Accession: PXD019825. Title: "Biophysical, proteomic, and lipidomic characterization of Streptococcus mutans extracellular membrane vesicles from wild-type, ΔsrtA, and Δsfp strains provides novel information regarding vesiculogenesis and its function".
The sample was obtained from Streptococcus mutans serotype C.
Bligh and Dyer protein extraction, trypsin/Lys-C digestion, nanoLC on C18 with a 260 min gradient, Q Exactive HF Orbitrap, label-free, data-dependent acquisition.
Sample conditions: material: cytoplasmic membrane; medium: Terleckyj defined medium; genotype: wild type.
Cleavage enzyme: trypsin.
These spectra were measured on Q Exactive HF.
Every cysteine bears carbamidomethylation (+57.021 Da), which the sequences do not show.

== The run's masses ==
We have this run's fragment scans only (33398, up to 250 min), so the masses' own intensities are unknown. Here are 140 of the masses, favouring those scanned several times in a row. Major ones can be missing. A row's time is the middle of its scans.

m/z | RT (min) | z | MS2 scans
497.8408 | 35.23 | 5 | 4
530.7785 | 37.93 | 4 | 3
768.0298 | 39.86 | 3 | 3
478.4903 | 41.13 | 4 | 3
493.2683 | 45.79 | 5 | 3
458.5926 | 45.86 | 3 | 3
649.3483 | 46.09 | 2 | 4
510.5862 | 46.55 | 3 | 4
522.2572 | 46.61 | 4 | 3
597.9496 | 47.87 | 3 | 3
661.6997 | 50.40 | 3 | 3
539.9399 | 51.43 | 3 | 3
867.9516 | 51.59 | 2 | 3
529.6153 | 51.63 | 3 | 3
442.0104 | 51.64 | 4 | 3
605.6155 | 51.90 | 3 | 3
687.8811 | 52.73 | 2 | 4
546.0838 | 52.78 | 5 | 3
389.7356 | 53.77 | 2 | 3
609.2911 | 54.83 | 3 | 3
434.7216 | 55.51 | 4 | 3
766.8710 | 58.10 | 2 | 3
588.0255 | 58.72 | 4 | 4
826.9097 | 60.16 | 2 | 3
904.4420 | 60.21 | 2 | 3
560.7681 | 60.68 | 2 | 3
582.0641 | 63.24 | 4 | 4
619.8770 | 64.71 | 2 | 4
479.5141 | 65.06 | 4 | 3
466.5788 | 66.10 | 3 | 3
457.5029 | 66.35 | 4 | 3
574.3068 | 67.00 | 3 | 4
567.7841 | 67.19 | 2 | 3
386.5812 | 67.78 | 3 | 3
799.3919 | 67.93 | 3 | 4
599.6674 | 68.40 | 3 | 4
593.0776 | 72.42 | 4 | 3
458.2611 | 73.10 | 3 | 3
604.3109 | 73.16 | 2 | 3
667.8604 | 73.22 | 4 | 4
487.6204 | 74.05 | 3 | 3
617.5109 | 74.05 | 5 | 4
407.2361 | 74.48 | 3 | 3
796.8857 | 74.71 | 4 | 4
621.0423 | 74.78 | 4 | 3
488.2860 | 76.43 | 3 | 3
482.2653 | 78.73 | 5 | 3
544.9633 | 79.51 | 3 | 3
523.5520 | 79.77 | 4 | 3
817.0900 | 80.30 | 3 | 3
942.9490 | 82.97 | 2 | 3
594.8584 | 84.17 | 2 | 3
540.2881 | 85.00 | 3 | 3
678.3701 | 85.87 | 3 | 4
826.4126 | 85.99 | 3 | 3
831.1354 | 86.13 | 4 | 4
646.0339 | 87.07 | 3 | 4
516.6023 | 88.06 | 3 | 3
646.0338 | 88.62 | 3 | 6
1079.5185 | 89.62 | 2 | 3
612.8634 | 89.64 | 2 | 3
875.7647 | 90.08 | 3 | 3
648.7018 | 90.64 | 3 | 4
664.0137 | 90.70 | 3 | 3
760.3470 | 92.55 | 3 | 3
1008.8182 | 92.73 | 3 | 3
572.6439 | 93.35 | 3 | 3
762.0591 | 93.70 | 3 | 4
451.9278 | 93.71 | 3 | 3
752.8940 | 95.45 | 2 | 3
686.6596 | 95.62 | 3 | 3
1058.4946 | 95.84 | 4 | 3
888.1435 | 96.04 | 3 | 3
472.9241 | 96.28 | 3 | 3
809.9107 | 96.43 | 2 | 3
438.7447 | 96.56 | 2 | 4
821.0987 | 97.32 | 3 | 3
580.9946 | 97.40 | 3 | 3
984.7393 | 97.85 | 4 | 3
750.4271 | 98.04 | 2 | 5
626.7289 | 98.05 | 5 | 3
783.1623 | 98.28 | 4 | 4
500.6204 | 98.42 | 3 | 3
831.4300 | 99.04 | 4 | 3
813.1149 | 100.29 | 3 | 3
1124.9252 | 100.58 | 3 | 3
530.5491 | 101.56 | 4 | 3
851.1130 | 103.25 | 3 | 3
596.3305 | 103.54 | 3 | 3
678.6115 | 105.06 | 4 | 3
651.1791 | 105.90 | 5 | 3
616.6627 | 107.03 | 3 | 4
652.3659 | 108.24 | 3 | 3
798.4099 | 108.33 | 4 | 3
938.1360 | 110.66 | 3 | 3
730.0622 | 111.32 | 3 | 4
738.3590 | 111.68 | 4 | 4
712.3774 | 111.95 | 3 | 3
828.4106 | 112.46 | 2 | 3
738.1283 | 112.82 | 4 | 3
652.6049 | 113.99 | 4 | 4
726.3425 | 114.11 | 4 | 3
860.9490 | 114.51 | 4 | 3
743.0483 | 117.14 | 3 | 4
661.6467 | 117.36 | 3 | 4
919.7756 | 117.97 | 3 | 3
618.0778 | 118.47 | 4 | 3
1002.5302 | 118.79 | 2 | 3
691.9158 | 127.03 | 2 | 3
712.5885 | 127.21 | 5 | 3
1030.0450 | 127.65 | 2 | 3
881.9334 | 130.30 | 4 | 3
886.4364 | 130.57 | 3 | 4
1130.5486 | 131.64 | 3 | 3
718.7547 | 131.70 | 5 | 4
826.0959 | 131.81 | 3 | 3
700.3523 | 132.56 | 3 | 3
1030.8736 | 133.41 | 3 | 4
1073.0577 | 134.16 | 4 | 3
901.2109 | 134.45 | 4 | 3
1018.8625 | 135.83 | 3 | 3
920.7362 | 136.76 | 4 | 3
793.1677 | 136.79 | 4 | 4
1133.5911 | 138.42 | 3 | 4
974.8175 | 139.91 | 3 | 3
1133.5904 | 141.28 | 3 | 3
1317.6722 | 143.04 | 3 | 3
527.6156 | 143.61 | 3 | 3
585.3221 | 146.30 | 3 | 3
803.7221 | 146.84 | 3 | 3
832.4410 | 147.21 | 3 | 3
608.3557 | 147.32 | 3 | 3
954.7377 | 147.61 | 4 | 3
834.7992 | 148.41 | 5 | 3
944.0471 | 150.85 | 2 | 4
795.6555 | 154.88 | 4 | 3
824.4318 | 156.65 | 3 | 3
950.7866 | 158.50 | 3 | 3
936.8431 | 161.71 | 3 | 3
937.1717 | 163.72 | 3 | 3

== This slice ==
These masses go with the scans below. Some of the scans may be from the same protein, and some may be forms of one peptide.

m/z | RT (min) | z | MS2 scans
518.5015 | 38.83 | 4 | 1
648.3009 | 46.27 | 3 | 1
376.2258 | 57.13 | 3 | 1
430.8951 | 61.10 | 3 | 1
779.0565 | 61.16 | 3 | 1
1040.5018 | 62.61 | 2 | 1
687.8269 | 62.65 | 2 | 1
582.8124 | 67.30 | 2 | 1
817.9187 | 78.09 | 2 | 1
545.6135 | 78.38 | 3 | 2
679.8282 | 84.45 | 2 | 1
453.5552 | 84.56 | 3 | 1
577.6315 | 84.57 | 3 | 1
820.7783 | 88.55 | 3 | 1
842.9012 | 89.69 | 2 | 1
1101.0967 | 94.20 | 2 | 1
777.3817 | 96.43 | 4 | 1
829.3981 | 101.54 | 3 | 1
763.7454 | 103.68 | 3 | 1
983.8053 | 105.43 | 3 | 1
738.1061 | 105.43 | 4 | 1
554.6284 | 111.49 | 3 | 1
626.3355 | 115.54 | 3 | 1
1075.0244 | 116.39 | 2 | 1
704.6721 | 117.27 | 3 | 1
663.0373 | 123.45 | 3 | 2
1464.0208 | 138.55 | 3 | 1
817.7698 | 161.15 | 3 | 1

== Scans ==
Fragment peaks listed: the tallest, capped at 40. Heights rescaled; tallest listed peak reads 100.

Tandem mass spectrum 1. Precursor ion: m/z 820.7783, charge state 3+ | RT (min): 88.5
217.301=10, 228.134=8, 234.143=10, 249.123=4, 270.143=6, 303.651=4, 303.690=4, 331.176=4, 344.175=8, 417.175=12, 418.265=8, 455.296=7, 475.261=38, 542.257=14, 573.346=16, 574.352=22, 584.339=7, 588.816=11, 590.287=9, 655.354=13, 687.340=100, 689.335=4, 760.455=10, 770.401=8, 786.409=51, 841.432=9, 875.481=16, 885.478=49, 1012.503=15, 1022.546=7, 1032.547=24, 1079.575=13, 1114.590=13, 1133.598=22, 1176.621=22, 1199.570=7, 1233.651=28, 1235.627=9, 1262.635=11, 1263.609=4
Annotated peaks: 228.13 is int(GVA); 234.14 is y(2); 270.14 is int(PAT); 417.18 is int(PGFD); 418.27 is y(4); 542.26 is int(PATSAN); 573.35 is b(5); 574.35 is y(6); 588.82 is y(12)++; 760.46 is y(8); 875.48 is y(9); 1022.55 is y(10); 1079.58 is y(11); 1114.59 is b(11); 1176.62 is y(12); 1233.65 is y(13)
First choice: MKITVPATSANIGPGFDSVGVALSK
Conf.: fairly high
Other candidates: none close

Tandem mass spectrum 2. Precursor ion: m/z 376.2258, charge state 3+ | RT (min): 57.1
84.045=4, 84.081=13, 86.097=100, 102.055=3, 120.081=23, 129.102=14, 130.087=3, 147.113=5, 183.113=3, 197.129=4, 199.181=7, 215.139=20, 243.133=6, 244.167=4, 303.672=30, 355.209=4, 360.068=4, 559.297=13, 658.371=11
Annotated peaks: 84.05 is Imm-E-H2O; 84.08 is Imm-K-NH3; 86.10 is Imm-L/I; 102.06 is Imm-E; 120.08 is Imm-F; 129.10 is y(1)-H2O; 130.09 is y(1)-NH3; 147.11 is y(1); 199.18 is a(2); 243.13 is y(4)-NH3++; 355.21 is y(3); 559.30 is y(5); 658.37 is y(6)
First choice: ILELVGFHAK
Conf.: fairly high
Other candidates: none close

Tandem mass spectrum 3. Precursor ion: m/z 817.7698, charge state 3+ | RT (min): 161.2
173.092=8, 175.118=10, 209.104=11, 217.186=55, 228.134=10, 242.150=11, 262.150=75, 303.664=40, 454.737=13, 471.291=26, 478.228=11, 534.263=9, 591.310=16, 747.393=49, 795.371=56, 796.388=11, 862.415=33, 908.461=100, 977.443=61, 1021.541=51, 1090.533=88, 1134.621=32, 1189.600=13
Annotated peaks: 175.12 is y(1); 209.10 is b(2); 228.13 is int(NI); 242.15 is int(LQ); 262.15 is y(2); 454.74 is b(8)++; 478.23 is y(4); 534.26 is b(5); 591.31 is y(5); 747.39 is y(7); 795.37 is b(7); 862.42 is y(8); 908.46 is b(8); 977.44 is y(9); 1021.54 is b(9); 1090.53 is y(10); 1134.62 is b(10); 1189.60 is y(11)
First choice: AHPDIFNILLQVLDDGVLTDSR
Conf.: high
Other candidates: none close

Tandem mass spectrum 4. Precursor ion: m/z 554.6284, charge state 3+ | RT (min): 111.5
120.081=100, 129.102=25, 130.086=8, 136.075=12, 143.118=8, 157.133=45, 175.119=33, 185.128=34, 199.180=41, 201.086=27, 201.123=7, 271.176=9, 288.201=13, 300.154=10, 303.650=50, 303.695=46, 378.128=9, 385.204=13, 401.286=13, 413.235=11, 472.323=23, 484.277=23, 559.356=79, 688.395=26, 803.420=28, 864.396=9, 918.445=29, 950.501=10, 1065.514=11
Annotated peaks: 120.08 is Imm-F; 157.13 is a(2); 175.12 is y(1); 185.13 is b(2); 201.09 is int(AE); 271.18 is y(2)-NH3; 288.20 is y(2); 300.15 is int(AEV); 378.13 is int(FDD); 385.20 is b(4); 401.29 is y(3); 413.24 is int(LAEV); 472.32 is y(4); 484.28 is b(5); 559.36 is y(5); 688.40 is y(6); 803.42 is y(7); 918.45 is y(8); 1065.51 is y(9)
First choice: ALAEVLFDDESALIR
Conf.: high
Other candidates: none close

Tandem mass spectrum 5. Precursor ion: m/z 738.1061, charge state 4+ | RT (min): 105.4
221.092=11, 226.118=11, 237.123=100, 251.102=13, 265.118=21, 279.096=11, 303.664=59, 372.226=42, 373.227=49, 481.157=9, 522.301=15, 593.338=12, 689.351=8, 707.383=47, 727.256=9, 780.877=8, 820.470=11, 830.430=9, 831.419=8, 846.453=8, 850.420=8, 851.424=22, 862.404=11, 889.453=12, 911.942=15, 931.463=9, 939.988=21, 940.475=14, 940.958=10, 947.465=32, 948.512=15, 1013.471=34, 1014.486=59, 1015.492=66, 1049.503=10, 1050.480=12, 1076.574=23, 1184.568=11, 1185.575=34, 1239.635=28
Annotated peaks: 237.12 is a(2); 265.12 is b(2); 481.16 is int(SDYD); 522.30 is y(4); 593.34 is y(5); 707.38 is y(6); 727.26 is b(6)-H2O; 780.88 is y(13)-NH3++; 820.47 is y(7); 889.45 is y(15)++; 931.46 is y(16)-NH3++; 939.99 is y(16)++; 948.51 is y(8); 1076.57 is y(9); 1239.64 is y(10)
First choice: TYSDYDVNLTSLSNHYQQLNASIFR
Conf.: fairly high
Other candidates: none close

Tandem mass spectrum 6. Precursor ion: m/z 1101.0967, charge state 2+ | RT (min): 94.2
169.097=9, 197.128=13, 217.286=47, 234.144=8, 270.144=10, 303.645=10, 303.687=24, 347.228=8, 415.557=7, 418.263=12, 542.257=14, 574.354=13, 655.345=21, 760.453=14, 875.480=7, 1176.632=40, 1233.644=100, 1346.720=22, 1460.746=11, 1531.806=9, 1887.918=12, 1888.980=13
Against scan 1, this peptide measures about 259.13 Da lighter. The peaks in common include scan 1's y(2), y(4), y(6), y(8), y(9), y(12) and y(13).
Annotated peaks: 169.10 is int(PA); 197.13 is b(2)-H2O; 234.14 is y(2); 270.14 is int(PAT); 347.23 is y(3); 418.26 is y(4); 542.26 is int(PATSAN); 574.35 is y(6); 760.45 is y(8); 875.48 is y(9); 1176.63 is y(12); 1233.64 is y(13); 1346.72 is y(14); 1531.81 is y(16)
First choice: ITVPATSANIGPGFDSVGVALSK
Conf.: high
Other candidates: none close

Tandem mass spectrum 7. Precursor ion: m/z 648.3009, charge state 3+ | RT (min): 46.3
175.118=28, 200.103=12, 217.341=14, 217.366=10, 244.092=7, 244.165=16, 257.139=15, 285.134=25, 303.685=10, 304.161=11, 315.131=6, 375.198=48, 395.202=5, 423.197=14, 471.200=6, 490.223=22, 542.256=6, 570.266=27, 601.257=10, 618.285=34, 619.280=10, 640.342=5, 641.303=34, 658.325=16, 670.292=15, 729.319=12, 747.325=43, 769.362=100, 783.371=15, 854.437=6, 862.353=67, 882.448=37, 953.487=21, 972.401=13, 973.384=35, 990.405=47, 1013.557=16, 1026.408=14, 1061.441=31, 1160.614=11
Annotated peaks: 175.12 is y(1); 200.10 is int(AQ); 244.09 is int(QD); 257.14 is int(HF-CO); 285.13 is int(HF); 304.16 is y(2); 315.13 is int(AQD); 375.20 is y(3); 395.20 is a(4); 423.20 is b(4); 471.20 is int(ADHF); 490.22 is y(4); 570.27 is b(5); 601.26 is y(5)-NH3; 618.29 is y(5); 641.30 is b(6); 729.32 is y(6)-H2O; 747.33 is y(6); 769.36 is b(7); 862.35 is y(7); 882.45 is b(8); 953.49 is b(9); 972.40 is y(8)-H2O; 973.38 is y(8)-NH3; 990.41 is y(8); 1061.44 is y(9)
First choice: VADHFAQIAQDEQDAER
Conf.: high
Other candidates: none close

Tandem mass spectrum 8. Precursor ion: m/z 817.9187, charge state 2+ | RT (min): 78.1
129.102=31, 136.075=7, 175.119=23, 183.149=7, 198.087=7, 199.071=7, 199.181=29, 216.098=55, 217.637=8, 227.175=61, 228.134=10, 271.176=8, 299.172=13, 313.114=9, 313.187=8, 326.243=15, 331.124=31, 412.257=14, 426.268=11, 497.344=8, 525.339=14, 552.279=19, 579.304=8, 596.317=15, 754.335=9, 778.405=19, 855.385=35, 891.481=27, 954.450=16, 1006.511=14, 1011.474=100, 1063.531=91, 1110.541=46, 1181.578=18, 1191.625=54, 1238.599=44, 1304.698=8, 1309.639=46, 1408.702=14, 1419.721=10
Annotated peaks: 175.12 is y(1); 198.09 is b(2)-H2O; 199.07 is b(2)-NH3; 216.10 is b(2); 313.11 is b(3)-H2O; 313.19 is int(IAQ); 331.12 is b(3); 579.30 is y(4); 596.32 is y(10)++; 778.41 is y(6); 891.48 is y(7); 1006.51 is y(8); 1063.53 is y(9); 1191.63 is y(10)
First choice: NTDIKGDIAQWAFR
Conf.: high
Other candidates: none close
Probably co-isolated: LLVAGAVGVTSDTFER (2+, m/z 817.94): 227.18 is b(2); 326.24 is b(3); 525.34 is b(6); 552.28 is y(4); 754.34 is y(6); 855.39 is y(7); 954.45 is y(8); 1011.47 is y(9); 1110.54 is y(10); 1181.58 is y(11); 1238.60 is y(12); 1309.64 is y(13); 1408.70 is y(14)

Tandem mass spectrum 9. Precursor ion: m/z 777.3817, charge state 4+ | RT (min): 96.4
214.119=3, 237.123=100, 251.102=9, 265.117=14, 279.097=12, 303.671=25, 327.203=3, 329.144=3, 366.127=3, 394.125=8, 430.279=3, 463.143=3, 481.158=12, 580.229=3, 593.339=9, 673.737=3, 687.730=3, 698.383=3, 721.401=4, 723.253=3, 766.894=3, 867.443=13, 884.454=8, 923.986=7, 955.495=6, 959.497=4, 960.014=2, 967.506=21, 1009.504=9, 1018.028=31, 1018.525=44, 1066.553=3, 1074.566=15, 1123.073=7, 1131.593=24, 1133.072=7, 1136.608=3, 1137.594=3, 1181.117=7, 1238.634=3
Annotated peaks: 214.12 is int(VN); 237.12 is a(2); 251.10 is int(YS); 265.12 is b(2); 279.10 is int(DY); 327.20 is int(VNL); 329.14 is int(DVN); 366.13 is int(YSD); 394.13 is int(DYD); 481.16 is int(SDYD); 698.38 is y(11)++; 766.89 is y(12)++; 867.44 is y(14)++; 923.99 is y(15)++; 967.51 is y(16)++; 1009.50 is y(17)-NH3++; 1018.03 is y(17)++; 1018.53 is y(17)++ M+1; 1074.57 is y(18)++; 1123.07 is y(19)-NH3++; 1131.59 is y(19)++; 1181.12 is y(20)++; 1238.63 is y(21)++
First choice: TYSDYDVNLTSLSNHYQQLNASIFRR with an M+1 precursor
Conf.: fairly high
Other candidates: none close

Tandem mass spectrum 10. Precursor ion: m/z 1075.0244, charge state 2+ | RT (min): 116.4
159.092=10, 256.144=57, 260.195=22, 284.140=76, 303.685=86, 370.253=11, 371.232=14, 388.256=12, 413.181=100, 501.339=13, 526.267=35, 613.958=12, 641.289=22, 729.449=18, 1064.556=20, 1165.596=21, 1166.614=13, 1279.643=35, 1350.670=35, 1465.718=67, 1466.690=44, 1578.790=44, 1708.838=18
Annotated peaks: 159.09 is Imm-W; 260.20 is y(2); 371.23 is y(3)-NH3; 388.26 is y(3); 413.18 is int(PWE); 501.34 is y(4); 526.27 is int(PWEL); 641.29 is int(PWELD); 729.45 is y(6); 1064.56 is y(9); 1165.60 is y(10); 1279.64 is y(11); 1350.67 is y(12); 1465.72 is y(13); 1578.79 is y(14)
First choice: SAPWELDANTGYDDLLQLK
Conf.: high
Other candidates: none close

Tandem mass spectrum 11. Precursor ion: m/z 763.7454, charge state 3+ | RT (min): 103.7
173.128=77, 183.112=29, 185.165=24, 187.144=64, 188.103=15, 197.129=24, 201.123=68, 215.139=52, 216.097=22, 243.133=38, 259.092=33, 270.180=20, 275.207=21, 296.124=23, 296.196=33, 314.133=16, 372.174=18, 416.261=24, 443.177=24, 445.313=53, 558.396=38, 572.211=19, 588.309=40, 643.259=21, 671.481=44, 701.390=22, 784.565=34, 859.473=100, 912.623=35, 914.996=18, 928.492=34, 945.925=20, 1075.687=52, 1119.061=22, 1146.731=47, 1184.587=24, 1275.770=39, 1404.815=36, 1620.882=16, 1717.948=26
Annotated peaks: 173.13 is a(2); 183.11 is b(2)-H2O; 187.14 is int(TI-CO); 197.13 is int(TI-H2O); 201.12 is b(2); 215.14 is int(TI); 243.13 is int(IE); 259.09 is int(EE); 275.21 is y(2); 296.12 is int(EPS-H2O); 296.20 is b(3)-H2O; 314.13 is int(EPS); 372.17 is int(IEE); 443.18 is int(EEPS); 445.31 is y(4); 558.40 is y(5); 643.26 is int(PSEEEA); 671.48 is y(6); 784.57 is y(7); 859.47 is y(15)++; 912.62 is y(8); 915.00 is y(16)-H2O++; 1075.69 is y(9); 1146.73 is y(10); 1275.77 is y(11); 1404.82 is y(12); 1620.88 is y(14); 1717.95 is y(15)
First choice: VTIEEPSEEEAYQILLGLKK
Conf.: high
Other candidates: none close

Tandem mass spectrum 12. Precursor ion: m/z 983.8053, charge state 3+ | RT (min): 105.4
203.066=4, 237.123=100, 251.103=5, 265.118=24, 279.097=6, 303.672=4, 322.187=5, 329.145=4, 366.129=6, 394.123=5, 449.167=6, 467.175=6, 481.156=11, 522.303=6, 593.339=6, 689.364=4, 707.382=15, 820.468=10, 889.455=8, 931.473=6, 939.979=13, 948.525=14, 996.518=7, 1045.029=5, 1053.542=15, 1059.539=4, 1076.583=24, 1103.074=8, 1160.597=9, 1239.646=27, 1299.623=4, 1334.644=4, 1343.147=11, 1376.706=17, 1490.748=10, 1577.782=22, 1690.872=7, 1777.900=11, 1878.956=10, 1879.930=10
The same neutral mass as scan 5, in a different charge state and at about the same time. Shared peaks include that scan's y(5), y(6), y(7), y(8), y(9), y(10), y(15)++ and y(16)++.
Annotated peaks: 203.07 is int(SD); 237.12 is a(2); 251.10 is int(YS); 265.12 is b(2); 279.10 is int(DY); 322.19 is y(2); 329.15 is int(DVN); 366.13 is int(YSD); 394.12 is int(DYD); 449.17 is b(4)-H2O; 467.18 is b(4); 481.16 is int(SDYD); 522.30 is y(4); 593.34 is y(5); 707.38 is y(6); 820.47 is y(7); 889.46 is y(15)++; 939.98 is y(16)++; 948.53 is y(8); 996.52 is y(17)++; 1045.03 is y(18)-NH3++; 1053.54 is y(18)++; 1076.58 is y(9); 1103.07 is y(19)++; 1160.60 is y(20)++; 1239.65 is y(10); 1299.62 is y(22)++; 1334.64 is y(23)-NH3++; 1343.15 is y(23)++; 1376.71 is y(11); 1490.75 is y(12); 1577.78 is y(13); 1690.87 is y(14); 1777.90 is y(15); 1878.96 is y(16)
First choice: TYSDYDVNLTSLSNHYQQLNASIFR
Conf.: high
Other candidates: none close

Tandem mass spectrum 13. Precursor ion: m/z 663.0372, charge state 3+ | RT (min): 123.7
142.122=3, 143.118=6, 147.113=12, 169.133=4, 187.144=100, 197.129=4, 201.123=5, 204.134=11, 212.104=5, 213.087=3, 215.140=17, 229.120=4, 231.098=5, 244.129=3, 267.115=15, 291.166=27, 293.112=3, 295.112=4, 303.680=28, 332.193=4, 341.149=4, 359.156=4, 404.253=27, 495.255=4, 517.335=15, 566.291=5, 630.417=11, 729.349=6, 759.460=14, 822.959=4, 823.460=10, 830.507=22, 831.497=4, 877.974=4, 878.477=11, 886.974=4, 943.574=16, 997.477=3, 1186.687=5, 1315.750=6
Annotated peaks: 147.11 is y(1); 187.14 is a(2); 197.13 is b(2)-H2O; 201.12 is int(LS); 204.13 is y(2); 213.09 is int(TE-H2O); 215.14 is b(2); 229.12 is int(EV); 231.10 is int(TE); 244.13 is int(DK); 291.17 is y(3); 359.16 is int(QTE); 404.25 is y(4); 517.34 is y(5); 630.42 is y(6); 759.46 is y(7); 822.96 is y(15)++; 830.51 is y(8); 877.97 is y(16)-H2O++; 878.48 is y(16)-NH3++; 886.97 is y(16)++; 943.57 is y(9); 1186.69 is y(11); 1315.75 is y(12)
First choice: TLQTEVEDKLAELILSGK
Conf.: high
Other candidates: none close

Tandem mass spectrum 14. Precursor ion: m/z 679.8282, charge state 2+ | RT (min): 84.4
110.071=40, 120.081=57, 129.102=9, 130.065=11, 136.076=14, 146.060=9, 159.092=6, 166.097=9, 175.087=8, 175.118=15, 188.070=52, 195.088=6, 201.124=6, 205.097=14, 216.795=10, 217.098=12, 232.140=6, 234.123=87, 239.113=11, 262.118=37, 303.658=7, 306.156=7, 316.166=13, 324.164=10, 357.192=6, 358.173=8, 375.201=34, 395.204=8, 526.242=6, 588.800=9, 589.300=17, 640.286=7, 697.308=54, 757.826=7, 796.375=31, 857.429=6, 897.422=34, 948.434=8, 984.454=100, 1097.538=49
Annotated peaks: 120.08 is Imm-F; 136.08 is Imm-Y; 175.12 is y(1); 201.12 is int(LS); 232.14 is y(2); 234.12 is a(2); 262.12 is b(2); 357.19 is b(3)-H2O; 358.17 is b(3)-NH3; 375.20 is b(3); 526.24 is y(4); 640.29 is y(5); 697.31 is y(6); 796.38 is y(7); 897.42 is y(8); 984.45 is y(9); 1097.54 is y(10)
First choice: NFLSTVGNYMGR
Conf.: high
Other candidates: none close

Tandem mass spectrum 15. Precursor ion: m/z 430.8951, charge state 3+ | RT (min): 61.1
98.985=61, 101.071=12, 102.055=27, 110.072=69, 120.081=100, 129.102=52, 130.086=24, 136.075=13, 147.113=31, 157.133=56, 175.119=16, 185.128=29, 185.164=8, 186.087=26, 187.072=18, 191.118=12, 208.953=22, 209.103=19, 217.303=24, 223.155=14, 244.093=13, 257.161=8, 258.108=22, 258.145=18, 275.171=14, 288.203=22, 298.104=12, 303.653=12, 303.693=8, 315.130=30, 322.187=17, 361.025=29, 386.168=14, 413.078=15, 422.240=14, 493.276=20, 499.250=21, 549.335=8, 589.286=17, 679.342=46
Annotated peaks: 101.07 is Imm-Q; 102.06 is Imm-E; 120.08 is Imm-F; 129.10 is y(1)-H2O; 130.09 is y(1)-NH3; 147.11 is y(1); 157.13 is a(2); 185.13 is b(2); 257.16 is y(2)-H2O; 258.11 is int(GEA); 258.15 is y(2)-NH3; 275.17 is y(2); 315.13 is int(ANE); 422.24 is y(3); 493.28 is y(4); 499.25 is b(5); 679.34 is y(6)
First choice: AIANELGEAFQK
Conf.: high
Other candidates: none close

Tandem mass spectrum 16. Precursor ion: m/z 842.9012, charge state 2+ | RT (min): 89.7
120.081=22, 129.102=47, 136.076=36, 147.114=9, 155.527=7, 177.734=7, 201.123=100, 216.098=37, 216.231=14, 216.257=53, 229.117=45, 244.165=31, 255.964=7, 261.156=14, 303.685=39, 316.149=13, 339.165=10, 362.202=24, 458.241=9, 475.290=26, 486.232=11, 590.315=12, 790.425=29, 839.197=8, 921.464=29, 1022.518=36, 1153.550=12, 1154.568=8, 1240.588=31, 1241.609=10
Annotated peaks: 129.10 is y(1)-H2O; 147.11 is y(1); 201.12 is a(2); 216.10 is int(SQ); 229.12 is b(2); 261.16 is y(2); 316.15 is b(3); 362.20 is y(3); 475.29 is y(4); 590.32 is y(5); 790.43 is y(7); 921.46 is y(8); 1022.52 is y(9); 1153.55 is y(10); 1240.59 is y(11)
First choice: DISQSMTMSLDLTNK with an M+1 precursor
Conf.: high
Other candidates: none close

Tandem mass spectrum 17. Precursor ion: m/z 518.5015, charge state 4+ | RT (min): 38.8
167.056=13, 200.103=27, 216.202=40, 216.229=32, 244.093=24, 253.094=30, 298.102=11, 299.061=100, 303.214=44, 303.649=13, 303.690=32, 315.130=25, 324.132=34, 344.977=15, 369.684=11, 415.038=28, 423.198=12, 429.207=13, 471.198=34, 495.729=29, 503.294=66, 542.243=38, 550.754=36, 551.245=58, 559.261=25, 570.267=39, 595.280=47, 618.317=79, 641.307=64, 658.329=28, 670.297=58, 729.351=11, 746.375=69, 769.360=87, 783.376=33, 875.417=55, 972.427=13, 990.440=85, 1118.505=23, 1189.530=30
Relative to scan 7, the neutral mass is about 128.10 Da heavier. The peaks in common include that scan's b(4), b(5), b(6) and b(7). Shifted by that mass: scan 7's y(1) to 303.21 (y(2) here), y(3) to 503.29 (y(4) here), y(4) to 618.32 (y(5) here), y(5) to 746.38 (y(6) here), y(6) to 875.42 (y(7) here).
Annotated peaks: 200.10 is int(AQ); 244.09 is int(QD); 253.09 is int(DH); 303.21 is y(2); 315.13 is int(AQD); 324.13 is int(ADH); 423.20 is b(4); 429.21 is y(7)-H2O++; 471.20 is int(ADHF); 495.73 is y(8)++; 503.29 is y(4); 550.75 is y(9)-H2O++; 551.25 is y(9)-NH3++; 570.27 is b(5); 595.28 is y(10)++; 618.32 is y(5); 641.31 is b(6); 729.35 is y(6)-NH3; 746.38 is y(6); 769.36 is b(7); 875.42 is y(7); 972.43 is y(8)-H2O; 990.44 is y(8); 1118.51 is y(9); 1189.53 is y(10)
First choice: VADHFAQIAQDEQDAERK
Conf.: high
Other candidates: none close

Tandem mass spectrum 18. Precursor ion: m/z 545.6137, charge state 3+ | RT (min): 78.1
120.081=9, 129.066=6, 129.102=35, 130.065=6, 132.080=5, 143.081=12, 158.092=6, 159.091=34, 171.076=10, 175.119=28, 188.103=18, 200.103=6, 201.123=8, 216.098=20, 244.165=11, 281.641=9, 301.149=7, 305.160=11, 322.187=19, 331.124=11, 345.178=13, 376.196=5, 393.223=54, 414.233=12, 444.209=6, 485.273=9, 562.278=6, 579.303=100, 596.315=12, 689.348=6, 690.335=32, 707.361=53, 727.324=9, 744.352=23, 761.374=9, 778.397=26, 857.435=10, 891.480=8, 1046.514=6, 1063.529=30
Same neutral mass as scan 8, at another charge and at about the same time. Recurring here: scan 8's b(2), b(3), y(1), y(4), y(6), y(7), y(9) and y(10)++.
Annotated peaks: 120.08 is Imm-F; 158.09 is y(1)-NH3; 159.09 is Imm-W; 175.12 is y(1); 188.10 is a(2); 200.10 is int(AQ); 216.10 is b(2); 281.64 is y(4)-NH3++; 301.15 is int(KGD); 305.16 is y(2)-NH3; 322.19 is y(2); 331.12 is b(3); 376.20 is y(3)-NH3; 393.22 is y(3); 414.23 is int(DIKG); 444.21 is b(4); 562.28 is y(4)-NH3; 579.30 is y(4); 596.32 is y(10)++; 690.34 is y(5)-NH3; 707.36 is y(5); 727.32 is b(7)-NH3; 744.35 is b(7); 761.37 is y(6)-NH3; 778.40 is y(6); 857.44 is b(8); 891.48 is y(7); 1063.53 is y(9)
First choice: NTDIKGDIAQWAFR
Conf.: high
Other candidates: none close

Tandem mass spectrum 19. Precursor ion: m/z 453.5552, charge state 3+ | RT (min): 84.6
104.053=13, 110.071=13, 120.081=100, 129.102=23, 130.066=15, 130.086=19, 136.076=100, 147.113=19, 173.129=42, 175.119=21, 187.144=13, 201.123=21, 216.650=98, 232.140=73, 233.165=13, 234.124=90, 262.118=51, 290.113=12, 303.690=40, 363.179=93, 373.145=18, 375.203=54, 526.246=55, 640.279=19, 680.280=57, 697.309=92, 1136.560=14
The same neutral mass as scan 14, in a different charge state and at about the same time. The peaks in common include scan 14's b(2), b(3), y(1), y(2), y(4), y(5) and y(6).
Annotated peaks: 104.05 is Imm-M; 120.08 is Imm-F; 136.08 is Imm-Y; 173.13 is int(LS-CO); 175.12 is y(1); 201.12 is int(LS); 232.14 is y(2); 234.12 is a(2); 262.12 is b(2); 363.18 is y(3); 375.20 is b(3); 526.25 is y(4); 640.28 is y(5); 680.28 is y(6)-NH3; 697.31 is y(6)
First choice: NFLSTVGNYMGR
Conf.: high
Other candidates: none close

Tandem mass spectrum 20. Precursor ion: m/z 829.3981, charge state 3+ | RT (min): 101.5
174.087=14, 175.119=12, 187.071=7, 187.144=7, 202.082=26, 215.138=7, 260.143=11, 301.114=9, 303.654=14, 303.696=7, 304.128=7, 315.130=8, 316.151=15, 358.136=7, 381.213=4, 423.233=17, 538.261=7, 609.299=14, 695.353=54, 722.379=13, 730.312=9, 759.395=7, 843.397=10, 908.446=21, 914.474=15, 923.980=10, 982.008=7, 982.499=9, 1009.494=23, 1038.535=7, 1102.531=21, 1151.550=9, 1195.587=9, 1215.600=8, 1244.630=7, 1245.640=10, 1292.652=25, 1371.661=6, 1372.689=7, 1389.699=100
Annotated peaks: 174.09 is a(2); 175.12 is y(1); 187.07 is int(GE); 202.08 is b(2); 260.14 is int(MK); 316.15 is int(SDL); 358.14 is b(4)-H2O; 381.21 is int(PPSV); 423.23 is y(3); 538.26 is y(4); 609.30 is y(5); 695.35 is y(13)++; 722.38 is y(6); 759.40 is y(14)++; 908.45 is y(8); 982.50 is y(18)++; 1009.49 is y(9); 1195.59 is y(11); 1292.65 is y(12); 1389.70 is y(13)
First choice: NSSSFSDLMKPPSVTGELADFTR
Conf.: high
Other candidates: none close

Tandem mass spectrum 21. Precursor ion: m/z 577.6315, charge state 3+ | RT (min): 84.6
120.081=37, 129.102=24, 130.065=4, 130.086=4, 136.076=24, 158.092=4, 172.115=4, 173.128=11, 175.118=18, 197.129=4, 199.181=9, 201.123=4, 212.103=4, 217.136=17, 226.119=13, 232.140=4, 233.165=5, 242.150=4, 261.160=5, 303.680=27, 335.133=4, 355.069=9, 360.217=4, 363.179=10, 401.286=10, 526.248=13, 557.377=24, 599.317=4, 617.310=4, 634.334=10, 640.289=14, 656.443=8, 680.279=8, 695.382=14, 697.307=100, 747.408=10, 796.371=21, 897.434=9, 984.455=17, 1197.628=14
Against scan 19, this peptide measures about 372.23 Da heavier. Shared peaks include that scan's y(1), y(2), y(3), y(4), y(5) and y(6). Shifted by that mass: that scan's b(2) to 634.33 (b(5) here).
Annotated peaks: 120.08 is Imm-F; 136.08 is Imm-Y; 158.09 is y(1)-NH3; 173.13 is int(LS-CO); 175.12 is y(1); 201.12 is int(LS); 217.14 is a(2); 232.14 is y(2); 233.17 is int(FL-CO); 261.16 is int(FL); 335.13 is int(GNY); 363.18 is y(3); 526.25 is y(4); 617.31 is b(5)-NH3; 634.33 is b(5); 640.29 is y(5); 680.28 is y(6)-NH3; 697.31 is y(6); 747.41 is b(6); 796.37 is y(7); 897.43 is y(8); 984.46 is y(9)
First choice: MLKNFLSTVGNYMGR
Conf.: high
Other candidates: none close

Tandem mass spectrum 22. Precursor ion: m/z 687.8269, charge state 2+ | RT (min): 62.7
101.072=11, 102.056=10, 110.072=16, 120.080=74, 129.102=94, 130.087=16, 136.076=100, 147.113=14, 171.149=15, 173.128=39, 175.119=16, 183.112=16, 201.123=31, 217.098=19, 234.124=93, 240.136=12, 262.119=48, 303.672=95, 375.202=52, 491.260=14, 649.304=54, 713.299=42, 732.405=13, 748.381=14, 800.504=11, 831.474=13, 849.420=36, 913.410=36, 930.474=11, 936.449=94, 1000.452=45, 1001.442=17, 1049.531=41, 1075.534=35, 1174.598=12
Relative to scan 19, this peptide measures about 16.00 Da heavier. The peaks in common include scan 19's b(2), b(3) and y(1). Shifted by that mass: that scan's y(6) to 713.30.
Annotated peaks: 120.08 is Imm-F; 136.08 is Imm-Y; 173.13 is int(LS-CO); 175.12 is y(1); 183.11 is int(LS-H2O); 201.12 is int(LS); 234.12 is a(2); 262.12 is b(2); 375.20 is b(3); 649.30 is y(6)-CH4SO; 713.30 is y(6); 849.42 is y(8)-CH4SO; 913.41 is y(8); 936.45 is y(9)-CH4SO; 1000.45 is y(9); 1049.53 is y(10)-CH4SO
First choice: NFLSTVGNYM(+15.99)GR
Conf.: fairly high
Other candidates: none close

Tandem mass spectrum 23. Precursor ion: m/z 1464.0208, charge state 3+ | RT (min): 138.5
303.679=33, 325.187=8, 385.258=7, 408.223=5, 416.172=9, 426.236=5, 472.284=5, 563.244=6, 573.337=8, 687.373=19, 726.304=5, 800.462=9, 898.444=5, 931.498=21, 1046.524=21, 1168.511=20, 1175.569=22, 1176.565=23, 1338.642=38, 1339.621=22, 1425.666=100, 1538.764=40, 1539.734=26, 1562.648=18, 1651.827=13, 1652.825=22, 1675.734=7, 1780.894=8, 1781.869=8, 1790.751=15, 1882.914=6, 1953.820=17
Annotated peaks: 325.19 is int(PNL); 385.26 is y(3); 416.17 is b(3); 472.28 is y(4); 563.24 is b(4); 573.34 is y(5); 687.37 is y(6); 726.30 is b(5); 800.46 is y(7); 931.50 is y(8); 1046.52 is y(9); 1168.51 is b(9); 1175.57 is y(10); 1176.57 is y(10) M+1; 1338.64 is y(11); 1425.67 is y(12); 1538.76 is y(13); 1562.65 is b(13); 1651.83 is y(14); 1652.83 is y(14) M+1; 1675.73 is b(14); 1780.89 is y(15); 1790.75 is b(15); 1953.82 is b(16)
First choice: MFHFYNTNLSSGYIDYPNLTETELISYEDMLNTSLPR with an M+1 precursor
Conf.: fairly high
Other candidates: MFHFYNTNLSSGYIDYPN(+0.98)LTETELISYEDMLNTSLPR - very low
A deamidated peptide is hard to tell from a heavier isotope of the unmodified one.

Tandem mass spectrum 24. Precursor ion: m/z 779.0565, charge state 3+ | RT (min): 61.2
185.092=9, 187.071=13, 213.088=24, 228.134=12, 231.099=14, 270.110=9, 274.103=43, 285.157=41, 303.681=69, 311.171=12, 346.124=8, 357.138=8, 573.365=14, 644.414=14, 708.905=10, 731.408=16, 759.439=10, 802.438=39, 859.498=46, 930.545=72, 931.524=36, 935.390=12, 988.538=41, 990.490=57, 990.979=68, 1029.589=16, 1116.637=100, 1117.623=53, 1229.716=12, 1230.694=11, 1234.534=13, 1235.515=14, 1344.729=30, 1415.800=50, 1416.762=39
Annotated peaks: 228.13 is b(2); 285.16 is b(3); 931.52 is y(8); 988.54 is y(9); 990.49 is y(18)++
First choice: LNGAPPGYVGYEEGGELTEKVR
Conf.: low
Other candidates: none close

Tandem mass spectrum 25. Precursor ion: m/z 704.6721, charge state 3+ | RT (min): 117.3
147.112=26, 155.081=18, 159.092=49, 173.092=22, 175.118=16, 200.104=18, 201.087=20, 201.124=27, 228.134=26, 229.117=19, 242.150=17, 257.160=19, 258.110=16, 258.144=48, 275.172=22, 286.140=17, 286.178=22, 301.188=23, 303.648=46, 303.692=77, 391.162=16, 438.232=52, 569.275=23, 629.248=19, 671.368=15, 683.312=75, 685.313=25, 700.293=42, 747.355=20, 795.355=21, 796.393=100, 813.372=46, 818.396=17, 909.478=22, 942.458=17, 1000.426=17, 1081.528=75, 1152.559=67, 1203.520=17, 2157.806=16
Annotated peaks: 147.11 is y(1); 173.09 is int(EA-CO); 200.10 is b(3); 201.09 is int(EA); 201.12 is int(DL-CO); 228.13 is int(LN); 229.12 is int(DL); 257.16 is y(2)-H2O; 258.14 is y(2)-NH3; 275.17 is y(2); 286.14 is int(GDL); 391.16 is int(FAGD); 438.23 is y(3); 569.28 is y(4); 629.25 is b(8); 683.31 is y(5); 700.29 is b(9); 795.36 is b(10)-H2O; 796.39 is y(6); 813.37 is b(10); 909.48 is y(7); 1081.53 is y(9); 1152.56 is y(10); 1203.52 is b(14)
First choice: GAAGGDEAALFAGDLLNMYQK
Conf.: high
Other candidates: none close

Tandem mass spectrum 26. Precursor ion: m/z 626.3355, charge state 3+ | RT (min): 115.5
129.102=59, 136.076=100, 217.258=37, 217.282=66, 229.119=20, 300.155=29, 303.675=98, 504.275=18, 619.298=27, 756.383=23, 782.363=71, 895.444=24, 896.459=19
Annotated peaks: 129.10 is y(1)-H2O; 136.08 is Imm-Y; 229.12 is b(2); 300.16 is int(IDA); 504.28 is y(4); 619.30 is y(5); 756.38 is b(7); 782.36 is y(6); 895.44 is y(7)
First choice: LDEVIDALILYDQTQK
Conf.: fairly high
Other candidates: none close

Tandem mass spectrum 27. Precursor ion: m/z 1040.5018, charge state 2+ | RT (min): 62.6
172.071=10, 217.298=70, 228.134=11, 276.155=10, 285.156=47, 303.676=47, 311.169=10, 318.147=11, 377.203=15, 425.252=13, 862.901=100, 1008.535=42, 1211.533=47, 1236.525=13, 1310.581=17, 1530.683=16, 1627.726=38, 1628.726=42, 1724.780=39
Annotated peaks: 172.07 is int(NG); 228.13 is b(2); 276.16 is y(2); 285.16 is b(3); 377.20 is y(3); 862.90 is y(16)++; 1211.53 is y(11); 1530.68 is y(14); 1627.73 is y(15); 1628.73 is y(15) M+1; 1724.78 is y(16)
First choice: LNGAPPGYVGYEEGGELTEK
Conf.: fairly high
Other candidates: none close

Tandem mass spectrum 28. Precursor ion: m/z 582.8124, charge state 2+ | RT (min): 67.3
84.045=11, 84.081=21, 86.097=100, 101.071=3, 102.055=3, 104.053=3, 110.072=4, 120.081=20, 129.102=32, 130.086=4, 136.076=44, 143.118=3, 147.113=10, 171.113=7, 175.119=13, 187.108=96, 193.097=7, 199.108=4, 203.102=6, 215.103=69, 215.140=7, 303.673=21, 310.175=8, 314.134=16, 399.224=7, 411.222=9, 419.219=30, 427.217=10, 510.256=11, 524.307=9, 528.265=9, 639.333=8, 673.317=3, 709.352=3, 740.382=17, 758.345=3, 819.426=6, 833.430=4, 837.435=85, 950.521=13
Annotated peaks: 84.08 is Imm-K-NH3; 86.10 is Imm-L/I; 129.10 is y(1)-H2O; 130.09 is y(1)-NH3; 136.08 is Imm-Y; 147.11 is y(1); 171.11 is int(PT-CO); 187.11 is a(2); 199.11 is int(PT); 215.10 is b(2); 215.14 is int(LT); 310.18 is y(2); 314.13 is int(PTD); 411.22 is y(3); 419.22 is y(7)++; 427.22 is int(LPTD); 524.31 is y(4); 528.27 is int(PTDLT); 639.33 is y(5); 740.38 is y(6); 819.43 is y(7)-H2O; 837.44 is y(7); 950.52 is y(8)
First choice: DVLPTDLTYK
Conf.: high
Other candidates: none close

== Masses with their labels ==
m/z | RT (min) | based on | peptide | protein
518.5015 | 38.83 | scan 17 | VADHFAQIAQDEQDAERK | prfA
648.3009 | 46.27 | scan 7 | VADHFAQIAQDEQDAER | prfA
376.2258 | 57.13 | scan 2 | ILELVGFHAK | clpC
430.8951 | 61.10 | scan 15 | AIANELGEAFQK | Glucosyltransferase (Q8DUR8)
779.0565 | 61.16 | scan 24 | LNGAPPGYVGYEEGGELTEKVR (uncertain) | clpC, if the peptide is right
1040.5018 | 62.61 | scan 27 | LNGAPPGYVGYEEGGELTEK | clpC
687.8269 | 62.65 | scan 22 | NFLSTVGNYM(+15.99)GR | Glucosyltransferase (Q8DUR8)
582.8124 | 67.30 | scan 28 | DVLPTDLTYK | thrB
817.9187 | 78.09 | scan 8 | NTDIKGDIAQWAFR | Glucosyltransferase (Q8DUR8)
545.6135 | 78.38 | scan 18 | NTDIKGDIAQWAFR | Glucosyltransferase (Q8DUR8)
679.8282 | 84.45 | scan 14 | NFLSTVGNYMGR | Glucosyltransferase (Q8DUR8)
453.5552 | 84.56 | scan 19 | NFLSTVGNYMGR | Glucosyltransferase (Q8DUR8)
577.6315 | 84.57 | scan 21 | MLKNFLSTVGNYMGR | Glucosyltransferase (Q8DUR8)
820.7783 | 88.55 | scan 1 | MKITVPATSANIGPGFDSVGVALSK | thrB
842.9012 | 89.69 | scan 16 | DISQSMTMSLDLTNK with an M+1 precursor | Glucosyltransferase (Q8DUR8)
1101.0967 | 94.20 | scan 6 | ITVPATSANIGPGFDSVGVALSK | thrB
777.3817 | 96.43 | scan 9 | TYSDYDVNLTSLSNHYQQLNASIFRR with an M+1 precursor | Glucosyltransferase (Q8DUR8)
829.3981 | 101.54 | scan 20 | NSSSFSDLMKPPSVTGELADFTR | clpC
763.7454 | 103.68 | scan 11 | VTIEEPSEEEAYQILLGLKK | clpC
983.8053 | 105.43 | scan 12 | TYSDYDVNLTSLSNHYQQLNASIFR | Glucosyltransferase (Q8DUR8)
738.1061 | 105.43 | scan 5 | TYSDYDVNLTSLSNHYQQLNASIFR | Glucosyltransferase (Q8DUR8)
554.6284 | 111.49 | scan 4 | ALAEVLFDDESALIR | clpC
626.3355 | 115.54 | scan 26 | LDEVIDALILYDQTQK | prfA
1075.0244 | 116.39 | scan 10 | SAPWELDANTGYDDLLQLK | Glucosyltransferase (Q8DUR8)
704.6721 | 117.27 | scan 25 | GAAGGDEAALFAGDLLNMYQK | prfA
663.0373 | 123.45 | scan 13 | TLQTEVEDKLAELILSGK | clpC
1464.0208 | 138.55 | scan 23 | MFHFYNTNLSSGYIDYPNLTETELISYEDMLNTSLPR with an M+1 precursor | Glucosyltransferase (Q8DUR8)
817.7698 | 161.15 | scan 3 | AHPDIFNILLQVLDDGVLTDSR | clpC

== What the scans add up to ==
- Scans 1, 6 and 28: 3 peptides of Homoserine kinase (thrB, Q8DUG4). These scans cover residues 1-25 and 170-179 of its 288 residues.
- Scans 2, 3, 4, 11, 13, 20 and 27: 7 peptides of Class III stress response-related ATP-dependent Clp protease, ATP-binding subunit (clpC, Q8DS14). These scans cover residues 127-136, 176-198, 368-387, 564-578, 593-612, 629-650 and 775-792 of its 813 residues. Scan 24 may belong here too.
- Scans 5, 8, 9, 10, 12, 14, 15, 16, 18, 19, 21, 22 and 23: 9 peptides of Glucosyltransferase (SMU_835, Q8DUR8). These scans cover residues 30-48, 315-328, 350-361, 383-434, 447-472 and 586-600 of its 603 residues.
- Scans 7, 17, 25 and 26: 4 peptides of Peptide chain release factor 1 (prfA, Q8DU64). These scans cover residues 119-139, 279-296 and 338-353 of its 359 residues.